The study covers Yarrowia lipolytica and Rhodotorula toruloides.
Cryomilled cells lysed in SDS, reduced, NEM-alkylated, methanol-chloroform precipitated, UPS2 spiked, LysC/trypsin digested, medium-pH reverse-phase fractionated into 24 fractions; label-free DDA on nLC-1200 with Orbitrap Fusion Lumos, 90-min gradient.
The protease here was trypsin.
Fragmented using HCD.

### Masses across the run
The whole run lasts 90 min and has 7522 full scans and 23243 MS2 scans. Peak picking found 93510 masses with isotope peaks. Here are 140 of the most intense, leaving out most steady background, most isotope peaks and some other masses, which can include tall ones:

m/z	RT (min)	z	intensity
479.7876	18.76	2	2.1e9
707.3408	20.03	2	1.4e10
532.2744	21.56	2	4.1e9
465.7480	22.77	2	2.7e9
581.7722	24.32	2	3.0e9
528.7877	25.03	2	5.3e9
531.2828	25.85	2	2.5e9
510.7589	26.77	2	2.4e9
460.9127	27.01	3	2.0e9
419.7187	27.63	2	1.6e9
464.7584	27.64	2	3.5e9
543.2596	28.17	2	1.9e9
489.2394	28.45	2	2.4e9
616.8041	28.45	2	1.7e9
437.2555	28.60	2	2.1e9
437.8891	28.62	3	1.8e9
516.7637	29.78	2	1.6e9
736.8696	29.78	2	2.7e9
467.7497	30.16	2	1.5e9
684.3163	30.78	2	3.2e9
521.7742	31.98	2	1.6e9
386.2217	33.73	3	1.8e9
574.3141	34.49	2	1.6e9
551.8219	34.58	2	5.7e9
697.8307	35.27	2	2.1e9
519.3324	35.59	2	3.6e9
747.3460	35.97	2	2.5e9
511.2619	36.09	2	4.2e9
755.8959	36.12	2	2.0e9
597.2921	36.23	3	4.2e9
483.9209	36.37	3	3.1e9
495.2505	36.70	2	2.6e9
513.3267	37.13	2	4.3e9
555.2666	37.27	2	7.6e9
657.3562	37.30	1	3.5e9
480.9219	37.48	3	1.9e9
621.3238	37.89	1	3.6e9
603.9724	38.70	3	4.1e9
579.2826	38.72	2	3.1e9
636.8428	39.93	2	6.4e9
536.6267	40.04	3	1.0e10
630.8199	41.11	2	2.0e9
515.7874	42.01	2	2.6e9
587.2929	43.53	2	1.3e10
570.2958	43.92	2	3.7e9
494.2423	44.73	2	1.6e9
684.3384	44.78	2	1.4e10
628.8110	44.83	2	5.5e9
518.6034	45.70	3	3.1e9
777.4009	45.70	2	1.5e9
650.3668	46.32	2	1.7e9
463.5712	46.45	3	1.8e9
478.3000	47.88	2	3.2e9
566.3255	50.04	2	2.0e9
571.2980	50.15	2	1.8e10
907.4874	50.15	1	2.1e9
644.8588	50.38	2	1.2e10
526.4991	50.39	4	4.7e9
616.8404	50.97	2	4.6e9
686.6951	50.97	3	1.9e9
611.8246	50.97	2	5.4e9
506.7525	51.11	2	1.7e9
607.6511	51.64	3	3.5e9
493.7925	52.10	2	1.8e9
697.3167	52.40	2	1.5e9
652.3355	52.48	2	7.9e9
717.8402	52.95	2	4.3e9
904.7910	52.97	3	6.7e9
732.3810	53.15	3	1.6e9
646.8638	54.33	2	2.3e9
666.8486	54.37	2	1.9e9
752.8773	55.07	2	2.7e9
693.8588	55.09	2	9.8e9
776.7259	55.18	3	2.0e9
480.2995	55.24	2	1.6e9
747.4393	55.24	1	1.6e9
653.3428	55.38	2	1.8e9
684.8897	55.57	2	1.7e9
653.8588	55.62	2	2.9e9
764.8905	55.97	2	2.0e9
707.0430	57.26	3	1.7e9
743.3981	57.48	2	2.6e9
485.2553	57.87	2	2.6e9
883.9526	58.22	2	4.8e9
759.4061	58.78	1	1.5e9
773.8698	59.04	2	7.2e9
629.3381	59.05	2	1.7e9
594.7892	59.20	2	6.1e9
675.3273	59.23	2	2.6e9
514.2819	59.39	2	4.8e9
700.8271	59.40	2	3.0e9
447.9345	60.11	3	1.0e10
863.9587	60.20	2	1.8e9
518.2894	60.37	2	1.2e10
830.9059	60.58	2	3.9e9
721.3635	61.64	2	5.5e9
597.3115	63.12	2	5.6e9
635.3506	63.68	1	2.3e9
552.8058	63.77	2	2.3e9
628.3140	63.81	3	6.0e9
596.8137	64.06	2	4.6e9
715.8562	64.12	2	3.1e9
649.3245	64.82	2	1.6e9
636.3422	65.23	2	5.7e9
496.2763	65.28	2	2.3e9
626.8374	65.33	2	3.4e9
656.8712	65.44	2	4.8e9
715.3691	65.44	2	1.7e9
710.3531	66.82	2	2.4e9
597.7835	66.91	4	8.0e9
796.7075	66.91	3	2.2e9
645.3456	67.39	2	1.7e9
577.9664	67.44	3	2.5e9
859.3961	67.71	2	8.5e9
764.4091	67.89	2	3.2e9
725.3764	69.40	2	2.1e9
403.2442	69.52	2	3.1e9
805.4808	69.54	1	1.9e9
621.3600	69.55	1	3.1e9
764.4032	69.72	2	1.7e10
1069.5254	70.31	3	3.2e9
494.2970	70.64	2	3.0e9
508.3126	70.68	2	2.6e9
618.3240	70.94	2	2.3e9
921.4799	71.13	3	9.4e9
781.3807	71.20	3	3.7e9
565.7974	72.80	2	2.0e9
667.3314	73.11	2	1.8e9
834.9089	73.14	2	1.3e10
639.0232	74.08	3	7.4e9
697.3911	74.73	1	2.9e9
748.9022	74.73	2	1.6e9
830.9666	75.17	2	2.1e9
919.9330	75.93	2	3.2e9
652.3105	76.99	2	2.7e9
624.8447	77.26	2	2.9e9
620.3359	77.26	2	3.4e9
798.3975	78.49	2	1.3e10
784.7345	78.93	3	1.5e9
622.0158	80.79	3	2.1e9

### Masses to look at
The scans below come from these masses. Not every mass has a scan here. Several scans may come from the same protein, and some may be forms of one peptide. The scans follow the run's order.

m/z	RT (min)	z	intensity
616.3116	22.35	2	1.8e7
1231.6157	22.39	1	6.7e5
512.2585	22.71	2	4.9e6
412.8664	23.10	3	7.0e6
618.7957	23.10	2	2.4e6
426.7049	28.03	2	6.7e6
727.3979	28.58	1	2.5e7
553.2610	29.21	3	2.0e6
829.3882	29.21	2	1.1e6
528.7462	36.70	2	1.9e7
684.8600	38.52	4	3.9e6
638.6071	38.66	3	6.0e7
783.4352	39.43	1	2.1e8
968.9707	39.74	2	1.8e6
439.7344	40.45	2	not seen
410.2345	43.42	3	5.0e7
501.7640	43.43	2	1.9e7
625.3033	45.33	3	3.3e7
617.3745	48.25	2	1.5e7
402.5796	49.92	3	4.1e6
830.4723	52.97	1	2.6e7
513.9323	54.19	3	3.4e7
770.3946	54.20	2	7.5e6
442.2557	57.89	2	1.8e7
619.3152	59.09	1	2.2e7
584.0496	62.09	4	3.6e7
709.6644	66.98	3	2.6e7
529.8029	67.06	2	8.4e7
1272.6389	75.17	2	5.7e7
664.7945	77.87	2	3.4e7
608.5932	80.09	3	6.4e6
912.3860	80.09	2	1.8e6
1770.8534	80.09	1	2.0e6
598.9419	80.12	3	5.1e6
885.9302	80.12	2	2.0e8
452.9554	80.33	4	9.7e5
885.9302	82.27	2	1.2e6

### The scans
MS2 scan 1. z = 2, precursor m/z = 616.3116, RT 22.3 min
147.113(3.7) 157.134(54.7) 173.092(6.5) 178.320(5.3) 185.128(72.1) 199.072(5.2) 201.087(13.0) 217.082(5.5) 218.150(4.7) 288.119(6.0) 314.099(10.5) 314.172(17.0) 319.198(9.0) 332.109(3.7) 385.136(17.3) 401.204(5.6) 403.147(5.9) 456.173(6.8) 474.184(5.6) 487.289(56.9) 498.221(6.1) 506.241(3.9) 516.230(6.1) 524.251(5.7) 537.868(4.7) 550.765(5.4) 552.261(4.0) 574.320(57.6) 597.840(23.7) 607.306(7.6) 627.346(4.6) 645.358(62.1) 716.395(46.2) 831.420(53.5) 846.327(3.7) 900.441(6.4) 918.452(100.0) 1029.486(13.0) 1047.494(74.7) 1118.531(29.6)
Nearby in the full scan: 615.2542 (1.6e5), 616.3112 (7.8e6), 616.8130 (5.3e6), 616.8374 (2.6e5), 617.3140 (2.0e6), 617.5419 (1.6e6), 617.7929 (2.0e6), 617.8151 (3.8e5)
Matches: {"LAESDAASPATAK": 0.99}
Protein: Spindle pole body protein (AAT19DRAFT_14361, A0A2T0ABF9)
Ions assigned:
147.11 y1+
218.15 y2+
319.20 y3+
487.29 y5+
574.32 y6+
645.36 y7+
716.40 y8+
831.42 y9+
918.45 y10+
1047.49 y11+
524.25 y11++
1118.53 y12+
185.13 b2+
314.17 b3+
401.20 b4+
516.23 b5+
627.35 y7-H2O+
900.44 y10-H2O+
1029.49 y11-H2O+
550.77 y12-H2O++
498.22 b5-H2O+
157.13 a2+
607.31 prec-H2O++
173.09 internal AT
199.07 internal ES-H2O
201.09 internal AE
217.08 internal ES
288.12 internal AES
314.10 internal ESD-H2O
332.11 internal ESD
403.15 internal AESD

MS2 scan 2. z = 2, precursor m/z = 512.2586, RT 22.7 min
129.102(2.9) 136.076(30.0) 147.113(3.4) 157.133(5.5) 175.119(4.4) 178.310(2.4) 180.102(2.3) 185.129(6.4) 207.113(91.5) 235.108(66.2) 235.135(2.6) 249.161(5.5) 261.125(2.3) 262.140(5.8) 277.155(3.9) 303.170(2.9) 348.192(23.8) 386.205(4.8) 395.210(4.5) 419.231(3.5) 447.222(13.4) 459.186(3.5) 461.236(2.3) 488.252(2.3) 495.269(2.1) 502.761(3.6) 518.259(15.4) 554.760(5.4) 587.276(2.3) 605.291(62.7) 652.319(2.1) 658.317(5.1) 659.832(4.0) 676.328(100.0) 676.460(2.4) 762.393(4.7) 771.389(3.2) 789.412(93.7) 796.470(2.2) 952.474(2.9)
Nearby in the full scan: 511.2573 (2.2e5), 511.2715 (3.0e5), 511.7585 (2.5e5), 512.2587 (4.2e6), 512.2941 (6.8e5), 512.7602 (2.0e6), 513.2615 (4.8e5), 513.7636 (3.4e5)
Matches: {"AYLASAGQDK": 0.99}
Protein: Protein transporter SEC13 (FGENESH: predicted gene_9.227, A0A0K3CKP6)
Ions assigned:
147.11 y1+
262.14 y2+
447.22 y4+
518.26 y5+
605.29 y6+
676.33 y7+
789.41 y8+
395.21 y8++
952.47 y9+
235.11 b2+
348.19 b3+
419.23 b4+
129.10 y1-H2O+
587.28 y6-H2O+
658.32 y7-H2O+
386.21 y8-H2O++
488.25 b5-H2O+
207.11 a2+
157.13 internal LA-CO
185.13 internal LA
249.16 internal YL-CO
277.16 internal YL
136.08 Imm-Y

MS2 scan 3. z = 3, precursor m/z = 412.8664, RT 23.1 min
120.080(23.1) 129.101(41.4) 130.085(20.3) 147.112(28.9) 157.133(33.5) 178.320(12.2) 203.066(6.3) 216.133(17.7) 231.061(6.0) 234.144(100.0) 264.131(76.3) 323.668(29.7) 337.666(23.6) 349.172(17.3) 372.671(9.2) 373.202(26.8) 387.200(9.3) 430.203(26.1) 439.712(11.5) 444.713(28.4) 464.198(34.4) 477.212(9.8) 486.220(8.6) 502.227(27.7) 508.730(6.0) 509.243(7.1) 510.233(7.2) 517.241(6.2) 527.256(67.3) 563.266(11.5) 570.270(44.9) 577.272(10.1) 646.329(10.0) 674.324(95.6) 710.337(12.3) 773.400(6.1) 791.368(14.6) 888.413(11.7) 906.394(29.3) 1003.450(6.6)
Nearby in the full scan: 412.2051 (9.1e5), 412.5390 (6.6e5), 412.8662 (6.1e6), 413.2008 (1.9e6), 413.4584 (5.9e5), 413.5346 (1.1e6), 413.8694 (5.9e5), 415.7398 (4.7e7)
Matches: {"PGRTDFVDDSK": 0.99}
Protein: Peroxidase (FGENESH: predicted gene_14.50, A0A0K3CLV3)
Ions assigned:
147.11 y1+
234.14 y2+
349.17 y3+
464.20 y4+
563.27 y5+
710.34 y6+
570.27 y10++
527.26 b5+
264.13 b5++
674.32 b6+
337.67 b6++
773.40 b7+
387.20 b7++
888.41 b8+
444.71 b8++
1003.45 b9+
502.23 b9++
129.10 y1-H2O+
130.09 y1-NH3+
216.13 y2-H2O+
509.24 b5-H2O+
510.23 b5-NH3+
646.33 a6+
203.07 internal DS
231.06 internal DD
430.20 internal GRTD
120.08 Imm-F

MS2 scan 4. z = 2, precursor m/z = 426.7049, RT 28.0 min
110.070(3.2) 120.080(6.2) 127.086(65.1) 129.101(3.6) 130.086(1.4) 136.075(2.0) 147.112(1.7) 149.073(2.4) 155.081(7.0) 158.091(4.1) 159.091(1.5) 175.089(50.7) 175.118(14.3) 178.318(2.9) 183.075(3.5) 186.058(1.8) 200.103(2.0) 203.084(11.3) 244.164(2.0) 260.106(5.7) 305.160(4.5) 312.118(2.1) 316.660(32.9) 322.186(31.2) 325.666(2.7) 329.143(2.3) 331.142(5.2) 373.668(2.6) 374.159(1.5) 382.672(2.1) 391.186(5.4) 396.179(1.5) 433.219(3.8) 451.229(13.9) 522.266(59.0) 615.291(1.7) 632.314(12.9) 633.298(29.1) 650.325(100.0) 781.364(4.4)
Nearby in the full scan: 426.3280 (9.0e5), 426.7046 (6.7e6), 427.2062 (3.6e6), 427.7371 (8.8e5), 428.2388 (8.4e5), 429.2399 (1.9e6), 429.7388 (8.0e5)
Matches: {"AMQAEFR": 0.99}
Protein: BY PROTMAP: gi|647399587|emb|CDR44466.1| RHTO0S09e04632g1_1 [Rhodosporidium toruloides] (FGENESH: predicted gene_11.156, A0A0K3CJG4)
Ions assigned:
175.12 y1+
322.19 y2+
451.23 y3+
522.27 y4+
650.33 y5+
325.67 y5++
781.36 y6+
391.19 y6++
203.08 b2+
331.14 b3+
158.09 y1-NH3+
305.16 y2-NH3+
433.22 y3-H2O+
632.31 y5-H2O+
633.30 y5-NH3+
316.66 y5-H2O++
382.67 y6-NH3++
175.09 a2+
200.10 internal QA
260.11 internal MQ
329.14 internal QAE
120.08 Imm-F

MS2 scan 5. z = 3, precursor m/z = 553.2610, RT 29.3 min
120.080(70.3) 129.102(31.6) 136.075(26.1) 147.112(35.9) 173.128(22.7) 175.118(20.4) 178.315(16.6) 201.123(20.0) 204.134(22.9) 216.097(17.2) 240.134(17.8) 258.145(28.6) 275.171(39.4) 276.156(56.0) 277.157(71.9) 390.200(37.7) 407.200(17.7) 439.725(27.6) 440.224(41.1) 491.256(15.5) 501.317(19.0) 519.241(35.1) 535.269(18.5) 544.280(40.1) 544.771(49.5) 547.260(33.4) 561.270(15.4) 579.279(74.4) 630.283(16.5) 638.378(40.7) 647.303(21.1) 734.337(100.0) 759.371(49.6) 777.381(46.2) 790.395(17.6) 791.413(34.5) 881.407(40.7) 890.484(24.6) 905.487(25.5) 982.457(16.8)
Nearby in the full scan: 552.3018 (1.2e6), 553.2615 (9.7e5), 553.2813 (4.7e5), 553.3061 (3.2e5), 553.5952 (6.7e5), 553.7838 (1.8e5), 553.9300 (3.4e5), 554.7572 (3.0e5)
Matches: {"KYESAPTFSQEAGDK": 0.99}
Protein: Peroxidase (FGENESH: predicted gene_14.50, A0A0K3CLV3)
Ions assigned:
147.11 y1+
390.20 y4+
519.24 y5+
647.30 y6+
734.34 y7+
881.41 y8+
982.46 y9+
579.28 b5+
777.38 b7+
129.10 y1-H2O+
630.28 y6-NH3+
561.27 b5-H2O+
759.37 b7-H2O+
547.26 prec-H2O+++
216.10 internal SQ
120.08 Imm-F
136.08 Imm-Y

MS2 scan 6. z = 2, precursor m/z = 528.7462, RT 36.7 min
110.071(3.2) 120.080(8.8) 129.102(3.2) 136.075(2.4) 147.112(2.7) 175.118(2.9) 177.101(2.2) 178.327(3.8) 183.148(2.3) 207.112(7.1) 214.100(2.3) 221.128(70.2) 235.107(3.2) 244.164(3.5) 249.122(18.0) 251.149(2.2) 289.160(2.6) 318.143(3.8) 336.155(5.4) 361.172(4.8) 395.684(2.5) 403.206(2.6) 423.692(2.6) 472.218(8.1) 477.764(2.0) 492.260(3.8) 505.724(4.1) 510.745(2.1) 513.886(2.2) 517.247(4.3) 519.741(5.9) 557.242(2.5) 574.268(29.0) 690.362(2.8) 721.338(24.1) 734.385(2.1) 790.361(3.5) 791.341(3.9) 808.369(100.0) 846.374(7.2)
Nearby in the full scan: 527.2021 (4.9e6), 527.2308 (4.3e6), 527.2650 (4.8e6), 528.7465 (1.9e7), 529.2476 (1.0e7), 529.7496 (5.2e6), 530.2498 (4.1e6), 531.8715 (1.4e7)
Matches: {"TFSFGNNGGR": 0.99}
Protein: Peroxidase (FGENESH: predicted gene_14.50, A0A0K3CLV3)
Ions assigned:
175.12 y1+
289.16 y3+
403.21 y4+
517.25 y5+
574.27 y6+
721.34 y7+
361.17 y7++
808.37 y8+
249.12 b2+
336.16 b3+
557.24 y6-NH3+
790.36 y8-H2O+
791.34 y8-NH3+
395.68 y8-H2O++
318.14 b3-H2O+
221.13 a2+
519.74 prec-H2O++
207.11 internal FS-CO
235.11 internal FS
120.08 Imm-F

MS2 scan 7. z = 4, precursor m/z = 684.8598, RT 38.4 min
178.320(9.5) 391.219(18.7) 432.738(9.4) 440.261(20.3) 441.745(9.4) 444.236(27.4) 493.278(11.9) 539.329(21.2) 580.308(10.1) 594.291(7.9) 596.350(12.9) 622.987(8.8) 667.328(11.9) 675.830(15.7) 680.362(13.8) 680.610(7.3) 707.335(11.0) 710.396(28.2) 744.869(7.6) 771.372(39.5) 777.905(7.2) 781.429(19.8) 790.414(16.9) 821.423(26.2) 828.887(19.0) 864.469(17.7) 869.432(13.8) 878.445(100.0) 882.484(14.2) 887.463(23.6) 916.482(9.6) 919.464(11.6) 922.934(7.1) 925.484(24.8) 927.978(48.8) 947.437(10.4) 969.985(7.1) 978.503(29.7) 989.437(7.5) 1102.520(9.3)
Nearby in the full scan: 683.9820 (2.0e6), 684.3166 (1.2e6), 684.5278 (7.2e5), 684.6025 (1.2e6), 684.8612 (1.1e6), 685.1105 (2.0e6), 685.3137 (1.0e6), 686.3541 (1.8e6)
Matches: {"RSPVVGNATVNSQRPQASPPVSAAMSK": 0.90}
Protein: BY PROTMAP: gi|472585211|gb|EMS22777.1| C6 transcription factor [Rhodosporidium toruloides NP11] gi|647400022|emb|CDR45106.1| RHTO0S10e05072g1_1 [Rhodosporidium toruloides] (FGENESH: predicted gene_6.195, A0A0K3CFR6)
Ions assigned:
594.29 y6+
790.41 y8+
887.46 y9+
444.24 y9++
777.91 y15++
821.42 y16++
878.45 y17++
927.98 y18++
978.50 y19++
440.26 b4+
539.33 b5+
596.35 b6+
710.40 b7+
781.43 b8+
391.22 b8++
882.48 b9+
441.75 b9++
925.48 b18++
869.43 y17-H2O++
919.46 y18-NH3++
969.99 y19-NH3++
864.47 b9-H2O+
432.74 b9-H2O++
916.48 b18-H2O++
680.36 prec-H2O++++
680.61 prec-NH3++++

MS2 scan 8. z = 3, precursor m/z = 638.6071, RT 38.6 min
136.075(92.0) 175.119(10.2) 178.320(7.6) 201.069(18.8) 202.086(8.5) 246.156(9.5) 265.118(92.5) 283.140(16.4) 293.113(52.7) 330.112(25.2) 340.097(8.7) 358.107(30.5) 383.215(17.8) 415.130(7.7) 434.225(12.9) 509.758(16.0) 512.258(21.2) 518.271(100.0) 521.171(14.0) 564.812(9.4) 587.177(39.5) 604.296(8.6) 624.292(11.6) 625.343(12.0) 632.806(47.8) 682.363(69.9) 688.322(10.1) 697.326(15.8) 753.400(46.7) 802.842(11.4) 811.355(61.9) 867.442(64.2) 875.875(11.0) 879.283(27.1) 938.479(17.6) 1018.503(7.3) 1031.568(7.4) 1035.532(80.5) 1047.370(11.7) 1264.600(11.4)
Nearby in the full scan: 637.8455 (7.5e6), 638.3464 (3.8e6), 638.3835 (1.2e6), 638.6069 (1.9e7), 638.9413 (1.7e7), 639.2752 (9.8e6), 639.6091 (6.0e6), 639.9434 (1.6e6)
Matches: {"YEC[Nethylmaleimide]EGGDPANAGLEHAR": 0.99}
Protein: Peroxidase (FGENESH: predicted gene_14.50, A0A0K3CLV3)
Ions assigned:
175.12 y1+
246.16 y2+
383.22 y3+
512.26 y4+
625.34 y5+
682.36 y6+
753.40 y7+
867.44 y8+
434.23 y8++
938.48 y9+
1035.53 y10+
518.27 y10++
604.30 y12++
1264.60 y13+
632.81 y13++
697.33 y14++
811.36 y15++
875.88 y16++
293.11 b2+
521.17 b3+
879.28 b7+
1047.37 b9+
1018.50 y10-NH3+
509.76 y10-NH3++
624.29 y13-NH3++
688.32 y14-H2O++
802.84 y15-NH3++
265.12 a2+
283.14 internal PAN
330.11 internal EC[Nethylmaleimide]-CO
340.10 internal EC[Nethylmaleimide]-H2O
358.11 internal EC[Nethylmaleimide]
415.13 internal C[Nethylmaleimide]EG
136.08 Imm-Y

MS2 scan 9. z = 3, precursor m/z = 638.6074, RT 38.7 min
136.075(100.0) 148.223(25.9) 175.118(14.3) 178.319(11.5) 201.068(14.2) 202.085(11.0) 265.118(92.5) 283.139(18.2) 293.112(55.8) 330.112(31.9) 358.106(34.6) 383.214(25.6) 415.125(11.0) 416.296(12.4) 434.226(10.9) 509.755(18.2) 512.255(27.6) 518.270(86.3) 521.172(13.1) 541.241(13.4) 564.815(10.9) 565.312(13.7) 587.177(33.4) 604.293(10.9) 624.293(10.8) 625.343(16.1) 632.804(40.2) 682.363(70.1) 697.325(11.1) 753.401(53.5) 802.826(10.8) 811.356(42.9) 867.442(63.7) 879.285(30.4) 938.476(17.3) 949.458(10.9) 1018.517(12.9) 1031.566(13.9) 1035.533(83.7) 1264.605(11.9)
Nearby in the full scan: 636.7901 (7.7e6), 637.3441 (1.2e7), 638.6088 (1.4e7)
Same precursor as scan 8 and at about the same time. Shared peaks include that scan's y9+, y10+, y10++, y12++, y13+, y13++, y14++ and y15++.
Matches: {"YEC[Nethylmaleimide]EGGDPANAGLEHAR": 0.99}
Protein: Peroxidase (FGENESH: predicted gene_14.50, A0A0K3CLV3)
Ions assigned:
175.12 y1+
383.21 y3+
512.26 y4+
625.34 y5+
682.36 y6+
753.40 y7+
867.44 y8+
434.23 y8++
938.48 y9+
1035.53 y10+
518.27 y10++
604.29 y12++
1264.61 y13+
632.80 y13++
697.33 y14++
811.36 y15++
541.24 y15+++
293.11 b2+
521.17 b3+
879.29 b7+
1018.52 y10-NH3+
509.76 y10-NH3++
624.29 y13-NH3++
265.12 a2+
283.14 internal PAN
330.11 internal EC[Nethylmaleimide]-CO
358.11 internal EC[Nethylmaleimide]
415.13 internal C[Nethylmaleimide]EG
136.08 Imm-Y

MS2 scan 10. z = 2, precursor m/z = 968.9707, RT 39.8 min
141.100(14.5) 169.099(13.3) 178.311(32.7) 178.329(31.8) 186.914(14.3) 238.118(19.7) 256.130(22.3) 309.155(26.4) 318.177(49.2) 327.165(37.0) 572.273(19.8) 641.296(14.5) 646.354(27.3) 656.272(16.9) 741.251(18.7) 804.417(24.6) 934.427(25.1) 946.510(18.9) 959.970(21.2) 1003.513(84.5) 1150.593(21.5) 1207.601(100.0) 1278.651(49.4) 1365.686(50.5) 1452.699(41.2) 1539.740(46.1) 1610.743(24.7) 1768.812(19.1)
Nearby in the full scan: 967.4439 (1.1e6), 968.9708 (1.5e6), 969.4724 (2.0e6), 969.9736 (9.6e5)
Matches: {"APSAASSSAGFGAASAGTAVGGGK": 0.99}
Protein: BY PROTMAP: gi|647395232|emb|CDR36495.1| RHTO0S02e02938g1_1 [Rhodosporidium toruloides] (FGENESH: predicted gene_17.175, A0A0K3CVV4)
Ions assigned:
318.18 y4+
646.35 y8+
804.42 y10+
946.51 y12+
1003.51 y13+
1150.59 y14+
1207.60 y15+
1278.65 y16+
1365.69 y17+
1452.70 y18+
1539.74 y19+
1768.81 y22+
169.10 b2+
256.13 b3+
327.17 b4+
572.27 b7+
934.43 b11+
238.12 b3-H2O+
309.16 b4-H2O+
641.30 b8-H2O+
141.10 a2+
959.97 prec-H2O++

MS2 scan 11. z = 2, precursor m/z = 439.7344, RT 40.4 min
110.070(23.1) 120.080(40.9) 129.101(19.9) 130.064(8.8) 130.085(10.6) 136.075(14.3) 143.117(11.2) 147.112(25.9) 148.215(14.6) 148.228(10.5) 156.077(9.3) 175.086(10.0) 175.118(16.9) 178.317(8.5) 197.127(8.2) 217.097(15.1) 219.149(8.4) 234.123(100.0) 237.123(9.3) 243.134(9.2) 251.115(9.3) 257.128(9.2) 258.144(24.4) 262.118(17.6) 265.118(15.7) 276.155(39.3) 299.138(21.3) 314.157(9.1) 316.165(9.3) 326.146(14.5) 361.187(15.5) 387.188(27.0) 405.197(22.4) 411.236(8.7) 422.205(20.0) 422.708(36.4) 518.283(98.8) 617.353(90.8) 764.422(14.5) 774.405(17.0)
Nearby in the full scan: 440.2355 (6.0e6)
Matches: {"NFVLEEK": 0.99}
Protein: Ste24 endopeptidase (FGENESH: predicted gene_9.482, A0A0K3CLG8)
Ions assigned:
147.11 y1+
276.16 y2+
405.20 y3+
518.28 y4+
617.35 y5+
764.42 y6+
262.12 b2+
361.19 b3+
129.10 y1-H2O+
130.09 y1-NH3+
258.14 y2-H2O+
387.19 y3-H2O+
234.12 a2+
243.13 internal LE
120.08 Imm-F

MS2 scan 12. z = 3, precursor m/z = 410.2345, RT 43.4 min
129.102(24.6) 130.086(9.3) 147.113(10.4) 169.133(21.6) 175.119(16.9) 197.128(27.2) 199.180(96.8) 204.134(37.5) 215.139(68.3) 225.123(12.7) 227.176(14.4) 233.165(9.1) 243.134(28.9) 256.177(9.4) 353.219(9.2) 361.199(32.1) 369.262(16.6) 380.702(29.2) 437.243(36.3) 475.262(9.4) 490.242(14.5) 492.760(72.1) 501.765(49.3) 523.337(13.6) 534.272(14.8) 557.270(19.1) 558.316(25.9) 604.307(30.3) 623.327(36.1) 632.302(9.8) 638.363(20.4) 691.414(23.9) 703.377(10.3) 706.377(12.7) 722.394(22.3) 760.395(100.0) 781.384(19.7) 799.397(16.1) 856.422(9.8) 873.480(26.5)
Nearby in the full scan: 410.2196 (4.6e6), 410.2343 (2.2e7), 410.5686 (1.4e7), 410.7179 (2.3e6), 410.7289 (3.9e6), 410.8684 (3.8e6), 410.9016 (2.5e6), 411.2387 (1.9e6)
Matches: {"LIELGVERDGK": 0.99}
Protein: Peroxidase (FGENESH: predicted gene_14.50, A0A0K3CLV3)
Ions assigned:
147.11 y1+
204.13 y2+
475.26 y4+
604.31 y5+
703.38 y6+
760.40 y7+
380.70 y7++
873.48 y8+
437.24 y8++
501.77 y9++
227.18 b2+
129.10 y1-H2O+
130.09 y1-NH3+
492.76 y9-H2O++
199.18 a2+
215.14 internal IE-CO
225.12 internal IE-H2O
243.13 internal IE
Another precursor seems to contribute: VRLPGDTEWR (3+), giving y1+ 175.12, b2+ 256.18, y2+ 361.20, b3+ 369.26, y3+ 490.24, b5+ 523.34, b6+ 638.36

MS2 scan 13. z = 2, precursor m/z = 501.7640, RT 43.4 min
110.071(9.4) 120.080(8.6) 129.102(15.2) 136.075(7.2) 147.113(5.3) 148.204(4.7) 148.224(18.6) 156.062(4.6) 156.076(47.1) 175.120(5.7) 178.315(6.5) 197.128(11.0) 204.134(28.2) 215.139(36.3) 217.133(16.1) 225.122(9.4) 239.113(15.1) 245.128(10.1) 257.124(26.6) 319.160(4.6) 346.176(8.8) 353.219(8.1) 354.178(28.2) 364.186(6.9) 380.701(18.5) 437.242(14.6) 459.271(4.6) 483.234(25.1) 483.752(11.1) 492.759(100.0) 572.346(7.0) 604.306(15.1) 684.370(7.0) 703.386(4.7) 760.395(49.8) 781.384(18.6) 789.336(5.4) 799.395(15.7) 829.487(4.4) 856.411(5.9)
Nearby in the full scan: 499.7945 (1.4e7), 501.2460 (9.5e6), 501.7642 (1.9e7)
Relative to scan 12, the neutral mass is about 226.17 Da lighter. The two peak together, so the shorter may have broken off the longer in the ion source. The peaks in common include scan 12's y1+, y2+, y5+, y7+, y7++ and y8++.
Matches: {"ELGVERDGK": 0.99}
Protein: Peroxidase (FGENESH: predicted gene_14.50, A0A0K3CLV3)
Ions assigned:
147.11 y1+
204.13 y2+
319.16 y3+
604.31 y5+
760.40 y7+
380.70 y7++
437.24 y8++
684.37 b6+
799.40 b7+
856.41 b8+
129.10 y1-H2O+
225.12 b2-H2O+
781.38 b7-H2O+
215.14 a2+
492.76 prec-H2O++

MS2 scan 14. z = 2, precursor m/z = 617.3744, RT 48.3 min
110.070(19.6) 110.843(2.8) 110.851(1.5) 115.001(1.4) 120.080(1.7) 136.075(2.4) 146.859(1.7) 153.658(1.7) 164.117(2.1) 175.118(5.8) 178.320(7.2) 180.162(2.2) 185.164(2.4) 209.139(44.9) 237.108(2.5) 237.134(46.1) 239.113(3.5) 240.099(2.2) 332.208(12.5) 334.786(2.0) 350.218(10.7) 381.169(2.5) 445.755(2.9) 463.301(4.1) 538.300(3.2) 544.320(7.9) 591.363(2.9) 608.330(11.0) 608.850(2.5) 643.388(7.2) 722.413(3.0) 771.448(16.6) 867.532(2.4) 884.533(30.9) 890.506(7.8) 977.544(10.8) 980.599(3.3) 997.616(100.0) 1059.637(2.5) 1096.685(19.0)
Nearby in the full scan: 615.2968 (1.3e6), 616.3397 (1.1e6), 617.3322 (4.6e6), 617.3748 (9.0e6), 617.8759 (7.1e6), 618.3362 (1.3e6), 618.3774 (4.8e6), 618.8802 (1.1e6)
Matches: {"HVILQVAQGIR": 0.99}
Protein: BY PROTMAP: gi|342321383|gb|EGU13317.1| putative Serine/threonine-protein kinase [Rhodotorula glutinis ATCC 204091] (FGENESH: predicted gene_2.308, A0A0K3C8U6)
Ions assigned:
175.12 y1+
544.32 y5+
643.39 y6+
771.45 y7+
884.53 y8+
997.62 y9+
1096.69 y10+
237.13 b2+
350.22 b3+
463.30 b4+
591.36 b5+
1059.64 b10+
332.21 b3-H2O+
209.14 a2+
110.07 Imm-H

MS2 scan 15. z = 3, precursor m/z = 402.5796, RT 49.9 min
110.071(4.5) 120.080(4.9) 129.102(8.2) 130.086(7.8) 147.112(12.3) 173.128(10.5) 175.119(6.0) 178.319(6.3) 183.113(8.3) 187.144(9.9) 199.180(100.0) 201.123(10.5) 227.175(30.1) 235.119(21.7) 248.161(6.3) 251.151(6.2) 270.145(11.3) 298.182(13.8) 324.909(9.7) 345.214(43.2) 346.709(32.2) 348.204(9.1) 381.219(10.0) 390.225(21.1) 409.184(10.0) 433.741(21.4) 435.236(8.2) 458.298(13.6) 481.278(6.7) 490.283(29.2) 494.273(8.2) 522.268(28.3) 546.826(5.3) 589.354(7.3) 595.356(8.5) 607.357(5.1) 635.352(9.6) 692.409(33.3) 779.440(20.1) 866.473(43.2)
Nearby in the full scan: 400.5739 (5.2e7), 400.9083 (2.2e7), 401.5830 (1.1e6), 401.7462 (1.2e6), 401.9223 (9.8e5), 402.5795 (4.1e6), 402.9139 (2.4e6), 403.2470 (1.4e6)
Matches: {"LLLSSPHIPTK": 0.99}
Protein: Ubiquitin-like domain-containing protein (FGENESH: predicted gene_17.10, A0A0K3CVG8)
Ions assigned:
147.11 y1+
248.16 y2+
345.21 y3+
458.30 y4+
595.36 y5+
298.18 y5++
692.41 y6+
346.71 y6++
779.44 y7+
390.23 y7++
866.47 y8+
433.74 y8++
490.28 y9++
546.83 y10++
227.18 b2+
129.10 y1-H2O+
130.09 y1-NH3+
381.22 y7-H2O++
481.28 y9-H2O++
199.18 a2+
173.13 internal LS-CO
183.11 internal LS-H2O
201.12 internal LS
235.12 internal PH
251.15 internal HI
348.20 internal PHI
409.18 internal SSPH
435.24 internal SPHI
110.07 Imm-H

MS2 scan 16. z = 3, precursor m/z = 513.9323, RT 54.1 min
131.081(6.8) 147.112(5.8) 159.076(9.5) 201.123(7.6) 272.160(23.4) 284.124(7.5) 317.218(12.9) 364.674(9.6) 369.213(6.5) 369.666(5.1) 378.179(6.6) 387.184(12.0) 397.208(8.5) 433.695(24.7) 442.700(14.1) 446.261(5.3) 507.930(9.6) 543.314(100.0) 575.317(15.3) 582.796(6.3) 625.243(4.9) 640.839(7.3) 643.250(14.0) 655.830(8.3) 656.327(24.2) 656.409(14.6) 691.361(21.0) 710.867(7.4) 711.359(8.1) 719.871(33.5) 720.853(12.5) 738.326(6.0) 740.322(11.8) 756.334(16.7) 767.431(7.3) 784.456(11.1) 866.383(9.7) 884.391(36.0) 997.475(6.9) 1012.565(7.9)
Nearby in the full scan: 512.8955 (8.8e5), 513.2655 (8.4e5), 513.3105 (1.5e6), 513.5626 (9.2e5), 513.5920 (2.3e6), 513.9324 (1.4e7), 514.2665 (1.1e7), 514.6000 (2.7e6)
Matches: {"TGTMHDIQLPEGLK": 0.99}
Protein: Phosphoribosylaminoimidazole-succinocarboxamide synthase (FGENESH: predicted gene_1.763, A0A0K3C8G2)
Ions assigned:
147.11 y1+
317.22 y3+
446.26 y4+
543.31 y5+
272.16 y5++
784.46 y7+
1012.57 y9+
575.32 y10++
640.84 y11++
691.36 y12++
719.87 y13++
159.08 b2+
643.25 b6+
756.33 b7+
884.39 b8+
442.70 b8++
997.48 b9+
767.43 y7-NH3+
710.87 y13-H2O++
711.36 y13-NH3++
625.24 b6-H2O+
738.33 b7-H2O+
369.67 b7-H2O++
866.38 b8-H2O+
433.70 b8-H2O++
131.08 a2+
507.93 prec-H2O+++
284.12 internal PEG
397.21 internal LPEG

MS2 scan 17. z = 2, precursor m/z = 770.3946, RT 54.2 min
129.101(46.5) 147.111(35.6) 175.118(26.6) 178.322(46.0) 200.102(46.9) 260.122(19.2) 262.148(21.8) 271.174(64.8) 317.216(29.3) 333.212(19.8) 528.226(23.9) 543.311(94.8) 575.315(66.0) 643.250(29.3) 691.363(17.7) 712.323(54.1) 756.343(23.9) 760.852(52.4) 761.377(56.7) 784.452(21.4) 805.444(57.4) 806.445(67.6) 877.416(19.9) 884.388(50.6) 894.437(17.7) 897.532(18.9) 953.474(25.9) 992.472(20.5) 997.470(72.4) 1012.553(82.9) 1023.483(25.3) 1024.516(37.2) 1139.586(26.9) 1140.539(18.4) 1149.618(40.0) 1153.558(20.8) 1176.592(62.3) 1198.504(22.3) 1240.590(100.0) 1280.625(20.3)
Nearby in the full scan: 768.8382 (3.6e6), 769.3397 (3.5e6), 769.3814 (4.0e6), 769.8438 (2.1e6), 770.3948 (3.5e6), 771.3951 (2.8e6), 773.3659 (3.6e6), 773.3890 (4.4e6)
The same neutral mass as scan 16, at another charge and at about the same time. The peaks in common include scan 16's b9+, y1+, y3+, y5+, y7+, y9+, y10++ and y12++.
Matches: {"TGTMHDIQLPEGLK": 0.99}
Protein: Phosphoribosylaminoimidazole-succinocarboxamide synthase (FGENESH: predicted gene_1.763, A0A0K3C8G2)
Ions assigned:
147.11 y1+
317.22 y3+
543.31 y5+
784.45 y7+
897.53 y8+
1012.55 y9+
1149.62 y10+
575.32 y10++
691.36 y12++
260.12 b3+
528.23 b5+
643.25 b6+
756.34 b7+
884.39 b8+
997.47 b9+
129.10 y1-H2O+
761.38 prec-H2O++

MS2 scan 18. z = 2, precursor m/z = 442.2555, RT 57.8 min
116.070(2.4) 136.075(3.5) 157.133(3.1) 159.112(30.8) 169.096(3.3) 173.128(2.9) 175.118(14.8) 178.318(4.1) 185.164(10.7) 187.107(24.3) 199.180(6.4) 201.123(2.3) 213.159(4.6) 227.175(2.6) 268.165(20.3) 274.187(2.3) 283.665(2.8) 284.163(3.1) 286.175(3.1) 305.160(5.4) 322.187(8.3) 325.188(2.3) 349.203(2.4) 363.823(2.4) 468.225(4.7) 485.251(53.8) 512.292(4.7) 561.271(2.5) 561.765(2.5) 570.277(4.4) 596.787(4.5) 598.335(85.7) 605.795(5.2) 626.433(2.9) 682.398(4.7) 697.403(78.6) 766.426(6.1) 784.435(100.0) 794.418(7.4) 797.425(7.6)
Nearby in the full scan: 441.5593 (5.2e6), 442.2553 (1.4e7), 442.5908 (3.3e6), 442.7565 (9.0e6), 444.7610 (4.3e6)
Matches: {"VSVLYFR": 0.99}
Protein: RHTO0S04e09208g1_1 (RHTO0S_04e09208g, A0A061ARI3)
Ions assigned:
175.12 y1+
322.19 y2+
485.25 y3+
598.34 y4+
697.40 y5+
349.20 y5++
784.44 y6+
187.11 b2+
286.18 b3+
305.16 y2-NH3+
468.23 y3-NH3+
766.43 y6-H2O+
169.10 b2-H2O+
268.17 b3-H2O+
159.11 a2+
185.16 internal VL-CO
213.16 internal VL
136.08 Imm-Y

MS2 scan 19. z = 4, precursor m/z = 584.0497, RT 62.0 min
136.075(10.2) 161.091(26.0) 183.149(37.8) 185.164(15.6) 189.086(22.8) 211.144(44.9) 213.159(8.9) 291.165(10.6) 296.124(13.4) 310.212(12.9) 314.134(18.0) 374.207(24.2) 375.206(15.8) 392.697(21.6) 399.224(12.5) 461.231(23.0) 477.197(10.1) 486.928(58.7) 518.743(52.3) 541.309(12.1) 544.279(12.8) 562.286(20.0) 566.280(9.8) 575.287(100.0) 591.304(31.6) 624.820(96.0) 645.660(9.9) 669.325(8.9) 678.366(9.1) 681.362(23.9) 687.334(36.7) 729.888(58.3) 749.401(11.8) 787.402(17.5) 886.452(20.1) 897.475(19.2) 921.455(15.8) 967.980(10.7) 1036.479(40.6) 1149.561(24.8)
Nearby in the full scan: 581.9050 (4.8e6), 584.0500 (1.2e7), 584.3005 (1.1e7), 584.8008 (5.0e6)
Matches: {"TSPLYPTDPLVIDGDAHHLGSK": 0.99}
Protein: Adenosylmethionine decarboxylase (AAT19DRAFT_11217, A0A2S9ZXG7)
Ions assigned:
291.17 y3+
541.31 y5+
678.37 y6+
749.40 y7+
375.21 y7++
921.46 y9+
461.23 y9++
1036.48 y10+
518.74 y10++
1149.56 y11+
575.29 y11++
624.82 y12++
681.36 y13++
729.89 y14++
486.93 y14+++
787.40 y15++
886.45 y17++
591.30 y17+++
967.98 y18++
645.66 y18+++
189.09 b2+
399.22 b4+
562.29 b5+
566.28 y11-H2O++
544.28 b5-H2O+
161.09 a2+
183.15 internal PL-CO
185.16 internal LV-CO
211.14 internal PL
213.16 internal LV
296.12 internal PTD-H2O
310.21 internal PLV
314.13 internal PTD
374.21 internal PLY
477.20 internal YPTD
687.33 internal PLYPTD
136.08 Imm-Y

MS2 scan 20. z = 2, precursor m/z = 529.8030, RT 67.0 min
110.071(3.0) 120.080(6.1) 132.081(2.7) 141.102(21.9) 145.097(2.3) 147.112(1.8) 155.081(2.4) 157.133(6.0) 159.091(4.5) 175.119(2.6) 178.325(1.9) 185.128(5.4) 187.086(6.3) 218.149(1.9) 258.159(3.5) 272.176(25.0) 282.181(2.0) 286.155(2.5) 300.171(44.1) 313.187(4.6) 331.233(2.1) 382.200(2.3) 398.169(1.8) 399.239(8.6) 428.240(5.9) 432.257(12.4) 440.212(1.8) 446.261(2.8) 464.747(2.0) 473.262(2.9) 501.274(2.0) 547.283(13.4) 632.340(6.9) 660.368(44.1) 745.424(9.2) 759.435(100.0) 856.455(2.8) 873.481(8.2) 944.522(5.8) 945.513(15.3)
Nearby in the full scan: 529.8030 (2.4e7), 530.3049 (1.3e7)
Matches: {"IWVIDGSIR": 0.99}
Protein: Ste24 endopeptidase (FGENESH: predicted gene_9.482, A0A0K3CLG8)
Ions assigned:
175.12 y1+
432.26 y4+
547.28 y5+
660.37 y6+
759.44 y7+
945.51 y8+
473.26 y8++
300.17 b2+
399.24 b3+
464.75 y8-NH3++
272.18 a2+
258.16 internal WV-CO
286.16 internal WV
159.09 Imm-W
Another precursor seems to contribute: LAQLWDIAK (2+), giving y1+ 147.11, b2+ 185.13, y2+ 218.15, b3+ 313.19, y3+ 331.23, y4+ 446.26, y5+ 632.34, y6+ 745.42, y7+ 873.48, y8+ 944.52

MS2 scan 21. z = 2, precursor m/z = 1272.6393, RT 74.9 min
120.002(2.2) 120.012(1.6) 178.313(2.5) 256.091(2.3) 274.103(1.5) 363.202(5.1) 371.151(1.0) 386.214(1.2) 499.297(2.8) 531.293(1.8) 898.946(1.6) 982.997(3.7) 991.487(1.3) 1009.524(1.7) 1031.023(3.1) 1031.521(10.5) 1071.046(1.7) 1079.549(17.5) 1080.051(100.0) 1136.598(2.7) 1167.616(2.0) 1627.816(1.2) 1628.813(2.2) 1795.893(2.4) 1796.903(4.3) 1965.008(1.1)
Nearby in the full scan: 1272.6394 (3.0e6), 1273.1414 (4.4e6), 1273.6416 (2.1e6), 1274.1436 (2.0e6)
Matches: {"DSALPPPAPAPTFDSAPALGGDLPNR": 0.90}
Protein: Spindle pole body protein (AAT19DRAFT_14361, A0A2T0ABF9)
Ions assigned:
386.21 y3+
499.30 y4+
1167.62 y12+
1627.82 y16+
1795.89 y18+
1031.02 y21++
1079.55 y22++
274.10 b3+
1071.05 y22-NH3++
256.09 b3-H2O+
363.20 internal PPPA
531.29 internal PPPAPA
1628.81 y16+ 13C
1796.90 y18+ 13C

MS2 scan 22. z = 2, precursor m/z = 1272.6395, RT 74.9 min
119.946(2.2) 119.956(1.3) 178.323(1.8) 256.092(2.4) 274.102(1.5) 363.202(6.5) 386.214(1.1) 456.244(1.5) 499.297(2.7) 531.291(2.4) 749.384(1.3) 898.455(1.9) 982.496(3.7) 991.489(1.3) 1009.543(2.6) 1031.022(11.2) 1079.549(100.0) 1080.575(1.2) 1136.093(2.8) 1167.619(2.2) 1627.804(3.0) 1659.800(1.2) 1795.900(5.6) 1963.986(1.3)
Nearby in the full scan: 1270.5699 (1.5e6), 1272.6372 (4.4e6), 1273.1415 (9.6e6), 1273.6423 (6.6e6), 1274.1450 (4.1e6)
Same precursor as scan 21 and at about the same time. Shared peaks include that scan's b3+, y3+, y4+, y12+, y16+, y18+, y21++ and y22++.
Matches: {"DSALPPPAPAPTFDSAPALGGDLPNR": 0.90}
Protein: Spindle pole body protein (AAT19DRAFT_14361, A0A2T0ABF9)
Ions assigned:
386.21 y3+
499.30 y4+
1009.54 y10+
1080.58 y11+
1167.62 y12+
1627.80 y16+
1795.90 y18+
898.46 y18++
1963.99 y20+
982.50 y20++
1031.02 y21++
1079.55 y22++
1136.09 y23++
274.10 b3+
749.38 b8+
256.09 b3-H2O+
363.20 internal PPPA
531.29 internal PPPAPA

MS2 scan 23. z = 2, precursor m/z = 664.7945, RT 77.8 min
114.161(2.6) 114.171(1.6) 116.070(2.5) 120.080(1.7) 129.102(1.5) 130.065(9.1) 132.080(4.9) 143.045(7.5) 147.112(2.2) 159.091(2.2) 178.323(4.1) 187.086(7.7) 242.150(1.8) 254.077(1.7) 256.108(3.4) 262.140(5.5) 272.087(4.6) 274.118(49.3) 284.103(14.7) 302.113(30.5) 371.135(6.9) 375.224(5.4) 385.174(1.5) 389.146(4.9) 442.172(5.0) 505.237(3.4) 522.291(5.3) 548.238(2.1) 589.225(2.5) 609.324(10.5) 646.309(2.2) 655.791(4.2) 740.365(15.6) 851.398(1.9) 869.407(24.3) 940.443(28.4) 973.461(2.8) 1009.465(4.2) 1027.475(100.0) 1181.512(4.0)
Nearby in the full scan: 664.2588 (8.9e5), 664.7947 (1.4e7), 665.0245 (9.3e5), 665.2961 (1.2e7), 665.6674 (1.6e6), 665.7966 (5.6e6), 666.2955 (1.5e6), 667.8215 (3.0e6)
Matches: {"DWSAEMSFLDK": 0.99}
Protein: Adenosylmethionine decarboxylase (AAT19DRAFT_11217, A0A2S9ZXG7)
Ions assigned:
147.11 y1+
262.14 y2+
375.22 y3+
522.29 y4+
609.32 y5+
740.37 y6+
869.41 y7+
940.44 y8+
1027.48 y9+
302.11 b2+
389.15 b3+
589.23 b5+
129.10 y1-H2O+
851.40 y7-H2O+
1009.47 y9-H2O+
505.24 y9-H2O++
284.10 b2-H2O+
371.14 b3-H2O+
442.17 b4-H2O+
274.12 a2+
655.79 prec-H2O++
120.08 Imm-F
159.09 Imm-W

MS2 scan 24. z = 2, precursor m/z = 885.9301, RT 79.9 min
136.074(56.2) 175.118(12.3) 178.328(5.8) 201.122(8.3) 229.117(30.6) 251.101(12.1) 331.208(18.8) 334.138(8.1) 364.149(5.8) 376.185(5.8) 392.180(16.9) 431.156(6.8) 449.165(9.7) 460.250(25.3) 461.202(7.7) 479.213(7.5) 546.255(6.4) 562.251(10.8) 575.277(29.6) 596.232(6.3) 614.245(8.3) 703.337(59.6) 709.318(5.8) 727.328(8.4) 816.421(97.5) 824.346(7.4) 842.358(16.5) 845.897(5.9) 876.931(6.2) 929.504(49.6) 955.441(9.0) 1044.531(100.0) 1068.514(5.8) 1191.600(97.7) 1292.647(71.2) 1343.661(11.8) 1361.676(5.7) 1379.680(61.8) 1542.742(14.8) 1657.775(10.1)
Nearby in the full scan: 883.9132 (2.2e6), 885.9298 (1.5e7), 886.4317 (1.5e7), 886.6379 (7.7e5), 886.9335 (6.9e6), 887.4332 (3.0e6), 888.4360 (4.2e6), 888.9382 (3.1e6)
Matches: {"IDYSTFDILQDEGVR": 0.99}
Protein: RHTO0S04e09208g1_1 (RHTO0S_04e09208g, A0A061ARI3)
Ions assigned:
175.12 y1+
331.21 y3+
460.25 y4+
575.28 y5+
703.34 y6+
816.42 y7+
929.50 y8+
1044.53 y9+
1191.60 y10+
1292.65 y11+
1379.68 y12+
1542.74 y13+
1657.78 y14+
229.12 b2+
392.18 b3+
479.21 b4+
727.33 b6+
842.36 b7+
955.44 b8+
1361.68 y12-H2O+
461.20 b4-H2O+
562.25 b5-H2O+
709.32 b6-H2O+
824.35 b7-H2O+
201.12 a2+
876.93 prec-H2O++
251.10 internal YS
364.15 internal TFD
376.19 internal FDI
136.07 Imm-Y

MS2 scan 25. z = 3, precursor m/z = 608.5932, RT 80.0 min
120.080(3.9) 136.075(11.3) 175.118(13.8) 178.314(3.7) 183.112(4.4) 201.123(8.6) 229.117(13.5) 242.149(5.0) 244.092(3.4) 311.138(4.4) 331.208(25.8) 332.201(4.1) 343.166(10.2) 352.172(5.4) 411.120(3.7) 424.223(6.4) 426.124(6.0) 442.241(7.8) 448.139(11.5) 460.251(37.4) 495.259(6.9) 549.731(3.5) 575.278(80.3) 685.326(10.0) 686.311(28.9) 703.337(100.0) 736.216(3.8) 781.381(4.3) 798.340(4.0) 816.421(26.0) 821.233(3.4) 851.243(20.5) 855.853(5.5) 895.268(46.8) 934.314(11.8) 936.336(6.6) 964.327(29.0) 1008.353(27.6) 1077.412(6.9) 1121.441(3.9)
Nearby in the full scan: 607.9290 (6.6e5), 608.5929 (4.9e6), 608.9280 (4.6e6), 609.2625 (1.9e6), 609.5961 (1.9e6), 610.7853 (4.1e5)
Compared with scan 24, this peptide measures about 52.91 Da heavier. Recurring here: scan 24's b2+, y1+, y3+, y4+, y5+, y6+ and y7+. Shifted by that mass: scan 24's b7+ to 895.27, b8+ to 1008.35.
Matches: {"IDYSTFDILQDEGVR + an iron(III) ion in place of three protons (+52.911 Da) (site open)": 0.90}
Protein: RHTO0S04e09208g1_1 (RHTO0S_04e09208g, A0A061ARI3)
Ions assigned:
175.12 y1+
331.21 y3+
460.25 y4+
575.28 y5+
703.34 y6+
352.17 y6++
816.42 y7+
229.12 b2+
895.27 b7+
1008.35 b8+
1121.44 b9+
442.24 y4-H2O+
685.33 y6-H2O+
686.31 y6-NH3+
343.17 y6-H2O++
201.12 a2+
242.15 internal LQ
244.09 internal QD
120.08 Imm-F
136.08 Imm-Y

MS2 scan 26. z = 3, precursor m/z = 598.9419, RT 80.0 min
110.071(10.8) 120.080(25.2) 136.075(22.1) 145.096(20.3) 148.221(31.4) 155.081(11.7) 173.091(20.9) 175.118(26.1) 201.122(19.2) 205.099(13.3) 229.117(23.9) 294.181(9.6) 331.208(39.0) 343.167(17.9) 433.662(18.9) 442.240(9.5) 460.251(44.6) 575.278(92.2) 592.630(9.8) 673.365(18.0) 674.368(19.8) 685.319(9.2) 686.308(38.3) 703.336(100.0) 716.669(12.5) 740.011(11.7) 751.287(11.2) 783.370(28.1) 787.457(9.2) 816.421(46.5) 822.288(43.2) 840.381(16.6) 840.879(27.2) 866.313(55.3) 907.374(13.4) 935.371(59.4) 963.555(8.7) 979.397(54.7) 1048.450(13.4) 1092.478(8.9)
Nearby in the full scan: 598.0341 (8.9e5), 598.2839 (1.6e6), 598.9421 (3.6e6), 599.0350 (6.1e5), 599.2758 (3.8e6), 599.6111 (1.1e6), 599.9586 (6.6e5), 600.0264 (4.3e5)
Relative to scan 24, the neutral mass is about 23.96 Da heavier. The peaks in common include that scan's b2+, y1+, y3+, y4+, y5+, y6+ and y7+. Moved by the same mass: that scan's b7+ to 866.31, b8+ to 979.40.
Matches: {"IDYSTFDILQDEGVR plus an aluminium ion in place of three protons (+23.958 Da), site not determined": 0.90}
Protein: RHTO0S04e09208g1_1 (RHTO0S_04e09208g, A0A061ARI3)
Ions assigned:
175.12 y1+
331.21 y3+
460.25 y4+
575.28 y5+
703.34 y6+
816.42 y7+
229.12 b2+
866.31 b7+
979.40 b8+
1092.48 b9+
442.24 y4-H2O+
685.32 y6-H2O+
686.31 y6-NH3+
343.17 y6-H2O++
201.12 a2+
120.08 Imm-F
136.08 Imm-Y

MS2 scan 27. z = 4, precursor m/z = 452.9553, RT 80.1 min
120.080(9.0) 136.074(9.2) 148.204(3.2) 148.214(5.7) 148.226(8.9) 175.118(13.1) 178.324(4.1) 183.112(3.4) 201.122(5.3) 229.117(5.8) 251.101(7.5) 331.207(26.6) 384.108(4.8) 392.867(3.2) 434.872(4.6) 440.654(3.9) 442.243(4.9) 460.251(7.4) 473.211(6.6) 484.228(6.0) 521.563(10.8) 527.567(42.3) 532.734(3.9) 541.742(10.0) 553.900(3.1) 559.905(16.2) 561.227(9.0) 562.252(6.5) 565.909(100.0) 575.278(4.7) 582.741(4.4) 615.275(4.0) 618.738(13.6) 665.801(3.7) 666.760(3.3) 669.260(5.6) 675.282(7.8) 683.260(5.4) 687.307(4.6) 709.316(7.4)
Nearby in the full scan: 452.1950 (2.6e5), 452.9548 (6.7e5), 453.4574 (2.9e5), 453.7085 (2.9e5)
Against scan 24, the neutral mass is about 37.95 Da heavier. The peaks in common include scan 24's b2+, y1+, y3+, y4+ and y5+.
Matches: {"IDYSTFDILQDEGVR and a calcium ion in place of two protons (+37.947 Da), position not fixed by the fragments": 0.90}
Protein: RHTO0S04e09208g1_1 (RHTO0S_04e09208g, A0A061ARI3)
Ions assigned:
175.12 y1+
331.21 y3+
460.25 y4+
575.28 y5+
541.74 y9++
615.28 y10++
665.80 y11++
709.32 y12++
229.12 b2+
442.24 y4-H2O+
532.73 y9-H2O++
562.25 b5-H2O+
201.12 a2+
120.08 Imm-F
136.07 Imm-Y

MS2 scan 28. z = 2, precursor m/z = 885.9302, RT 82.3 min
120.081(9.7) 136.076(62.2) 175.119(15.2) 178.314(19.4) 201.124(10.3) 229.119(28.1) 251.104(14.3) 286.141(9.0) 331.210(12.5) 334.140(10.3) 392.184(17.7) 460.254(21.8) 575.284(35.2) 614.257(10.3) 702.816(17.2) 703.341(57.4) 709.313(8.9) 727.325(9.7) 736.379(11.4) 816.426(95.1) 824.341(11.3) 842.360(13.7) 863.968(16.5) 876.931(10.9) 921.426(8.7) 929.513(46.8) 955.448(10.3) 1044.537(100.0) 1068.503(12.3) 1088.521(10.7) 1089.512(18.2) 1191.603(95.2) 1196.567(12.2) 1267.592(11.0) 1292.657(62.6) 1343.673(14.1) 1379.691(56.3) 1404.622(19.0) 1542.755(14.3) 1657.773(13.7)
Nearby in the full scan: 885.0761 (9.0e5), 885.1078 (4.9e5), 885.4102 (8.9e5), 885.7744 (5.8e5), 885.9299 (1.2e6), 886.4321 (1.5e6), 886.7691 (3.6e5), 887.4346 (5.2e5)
The same precursor as scan 24, but 2 min later. The peaks in common include scan 24's y7+, y8+, y9+, y10+, y11+, y12+, y13+ and y14+.
Matches: {"IDYSTFDILQDEGVR": 0.99}
Protein: RHTO0S04e09208g1_1 (RHTO0S_04e09208g, A0A061ARI3)
Ions assigned:
175.12 y1+
331.21 y3+
460.25 y4+
575.28 y5+
703.34 y6+
816.43 y7+
929.51 y8+
1044.54 y9+
1191.60 y10+
1292.66 y11+
1379.69 y12+
1542.76 y13+
1657.77 y14+
229.12 b2+
392.18 b3+
727.33 b6+
842.36 b7+
955.45 b8+
824.34 b7-H2O+
201.12 a2+
876.93 prec-H2O++
251.10 internal YS
286.14 internal EGV
120.08 Imm-F
136.08 Imm-Y

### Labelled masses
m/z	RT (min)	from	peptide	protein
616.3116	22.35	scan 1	LAESDAASPATAK	Spindle pole body protein (A0A2T0ABF9)
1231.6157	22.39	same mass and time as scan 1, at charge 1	LAESDAASPATAK	Spindle pole body protein (A0A2T0ABF9)
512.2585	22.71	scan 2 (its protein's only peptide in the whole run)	AYLASAGQDK	Protein transporter SEC13 (A0A0K3CKP6) (rests on one peptide)
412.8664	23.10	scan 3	PGRTDFVDDSK	Peroxidase (A0A0K3CLV3)
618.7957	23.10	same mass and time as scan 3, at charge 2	PGRTDFVDDSK	Peroxidase (A0A0K3CLV3)
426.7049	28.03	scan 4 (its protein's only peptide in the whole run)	AMQAEFR	BY PROTMAP: gi|647399587|emb|CDR44466.1| RHTO0S09e04632g1_1 [Rhodosporidium toruloides] (A0A0K3CJG4) (rests on one peptide)
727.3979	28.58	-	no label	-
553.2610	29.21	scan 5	KYESAPTFSQEAGDK	Peroxidase (A0A0K3CLV3)
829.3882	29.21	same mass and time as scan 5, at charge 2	KYESAPTFSQEAGDK	Peroxidase (A0A0K3CLV3)
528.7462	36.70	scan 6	TFSFGNNGGR	Peroxidase (A0A0K3CLV3)
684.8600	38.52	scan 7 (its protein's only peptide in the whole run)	RSPVVGNATVNSQRPQASPPVSAAMSK	BY PROTMAP: gi|472585211|gb|EMS22777.1| C6 transcription factor [Rhodosporidium toruloides NP11] gi|647400022|emb|CDR45106.1| RHTO0S10e05072g1_1 [Rhodosporidium toruloides] (A0A0K3CFR6) (rests on one peptide)
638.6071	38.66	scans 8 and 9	YEC[Nethylmaleimide]EGGDPANAGLEHAR	Peroxidase (A0A0K3CLV3)
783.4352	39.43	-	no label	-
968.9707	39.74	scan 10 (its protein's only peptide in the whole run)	APSAASSSAGFGAASAGTAVGGGK	BY PROTMAP: gi|647395232|emb|CDR36495.1| RHTO0S02e02938g1_1 [Rhodosporidium toruloides] (A0A0K3CVV4) (rests on one peptide)
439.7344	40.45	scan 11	NFVLEEK	Ste24 endopeptidase (A0A0K3CLG8)
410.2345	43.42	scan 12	LIELGVERDGK	Peroxidase (A0A0K3CLV3)
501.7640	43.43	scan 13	ELGVERDGK	Peroxidase (A0A0K3CLV3)
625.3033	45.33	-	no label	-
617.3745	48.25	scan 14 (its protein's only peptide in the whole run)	HVILQVAQGIR	BY PROTMAP: gi|342321383|gb|EGU13317.1| putative Serine/threonine-protein kinase [Rhodotorula glutinis ATCC 204091] (A0A0K3C8U6) (rests on one peptide)
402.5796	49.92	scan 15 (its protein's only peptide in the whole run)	LLLSSPHIPTK	Ubiquitin-like domain-containing protein (A0A0K3CVG8) (rests on one peptide)
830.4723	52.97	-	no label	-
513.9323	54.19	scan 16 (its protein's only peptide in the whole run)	TGTMHDIQLPEGLK	Phosphoribosylaminoimidazole-succinocarboxamide synthase (A0A0K3C8G2) (rests on one peptide)
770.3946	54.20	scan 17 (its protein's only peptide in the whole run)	TGTMHDIQLPEGLK	Phosphoribosylaminoimidazole-succinocarboxamide synthase (A0A0K3C8G2) (rests on one peptide)
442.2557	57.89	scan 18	VSVLYFR	RHTO0S04e09208g1_1 (A0A061ARI3)
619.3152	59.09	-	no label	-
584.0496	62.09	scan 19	TSPLYPTDPLVIDGDAHHLGSK	Adenosylmethionine decarboxylase (A0A2S9ZXG7)
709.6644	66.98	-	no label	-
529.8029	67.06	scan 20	IWVIDGSIR	Ste24 endopeptidase (A0A0K3CLG8)
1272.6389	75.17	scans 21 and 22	DSALPPPAPAPTFDSAPALGGDLPNR	Spindle pole body protein (A0A2T0ABF9)
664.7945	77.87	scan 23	DWSAEMSFLDK	Adenosylmethionine decarboxylase (A0A2S9ZXG7)
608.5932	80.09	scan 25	IDYSTFDILQDEGVR + an iron(III) ion in place of three protons (+52.911 Da) (site open)	RHTO0S04e09208g1_1 (A0A061ARI3)
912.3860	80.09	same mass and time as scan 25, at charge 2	IDYSTFDILQDEGVR, carrying an iron(III) ion in place of three protons (+52.911 Da) at an undetermined site	RHTO0S04e09208g1_1 (A0A061ARI3)
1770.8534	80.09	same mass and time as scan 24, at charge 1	IDYSTFDILQDEGVR	RHTO0S04e09208g1_1 (A0A061ARI3)
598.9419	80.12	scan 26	IDYSTFDILQDEGVR + an aluminium ion in place of three protons (+23.958 Da) (site open)	RHTO0S04e09208g1_1 (A0A061ARI3)
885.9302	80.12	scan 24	IDYSTFDILQDEGVR	RHTO0S04e09208g1_1 (A0A061ARI3)
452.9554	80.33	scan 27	IDYSTFDILQDEGVR with a calcium ion in place of two protons (+37.947 Da); the site is not settled	RHTO0S04e09208g1_1 (A0A061ARI3)
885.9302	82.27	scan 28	IDYSTFDILQDEGVR	RHTO0S04e09208g1_1 (A0A061ARI3)

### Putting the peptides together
- Scans 1, 21 and 22: 2 peptides of Spindle pole body protein (AAT19DRAFT_14361, A0A2T0ABF9). These scans cover residues 46-58 and 139-164 of its 717 residues.
- Scans 3, 5, 6, 8, 9, 12 and 13: 6 peptides of Peroxidase (FGENESH: predicted gene_14.50, A0A0K3CLV3). These scans cover residues 71-87, 126-136, 270-294 and 819-828 of its 1467 residues.
- Scans 11 and 20: 2 peptides of Ste24 endopeptidase (FGENESH: predicted gene_9.482, A0A0K3CLG8). These scans cover residues 165-171 and 295-303 of its 510 residues.
- Scans 18, 24, 25, 26, 27 and 28: 2 peptides of RHTO0S04e09208g1_1 (RHTO0S_04e09208g, A0A061ARI3). These scans cover residues 30-36 and 205-219 of its 262 residues.
- Scans 19 and 23: 2 peptides of Adenosylmethionine decarboxylase (AAT19DRAFT_11217, A0A2S9ZXG7). These scans cover residues 168-178 and 301-322 of its 497 residues.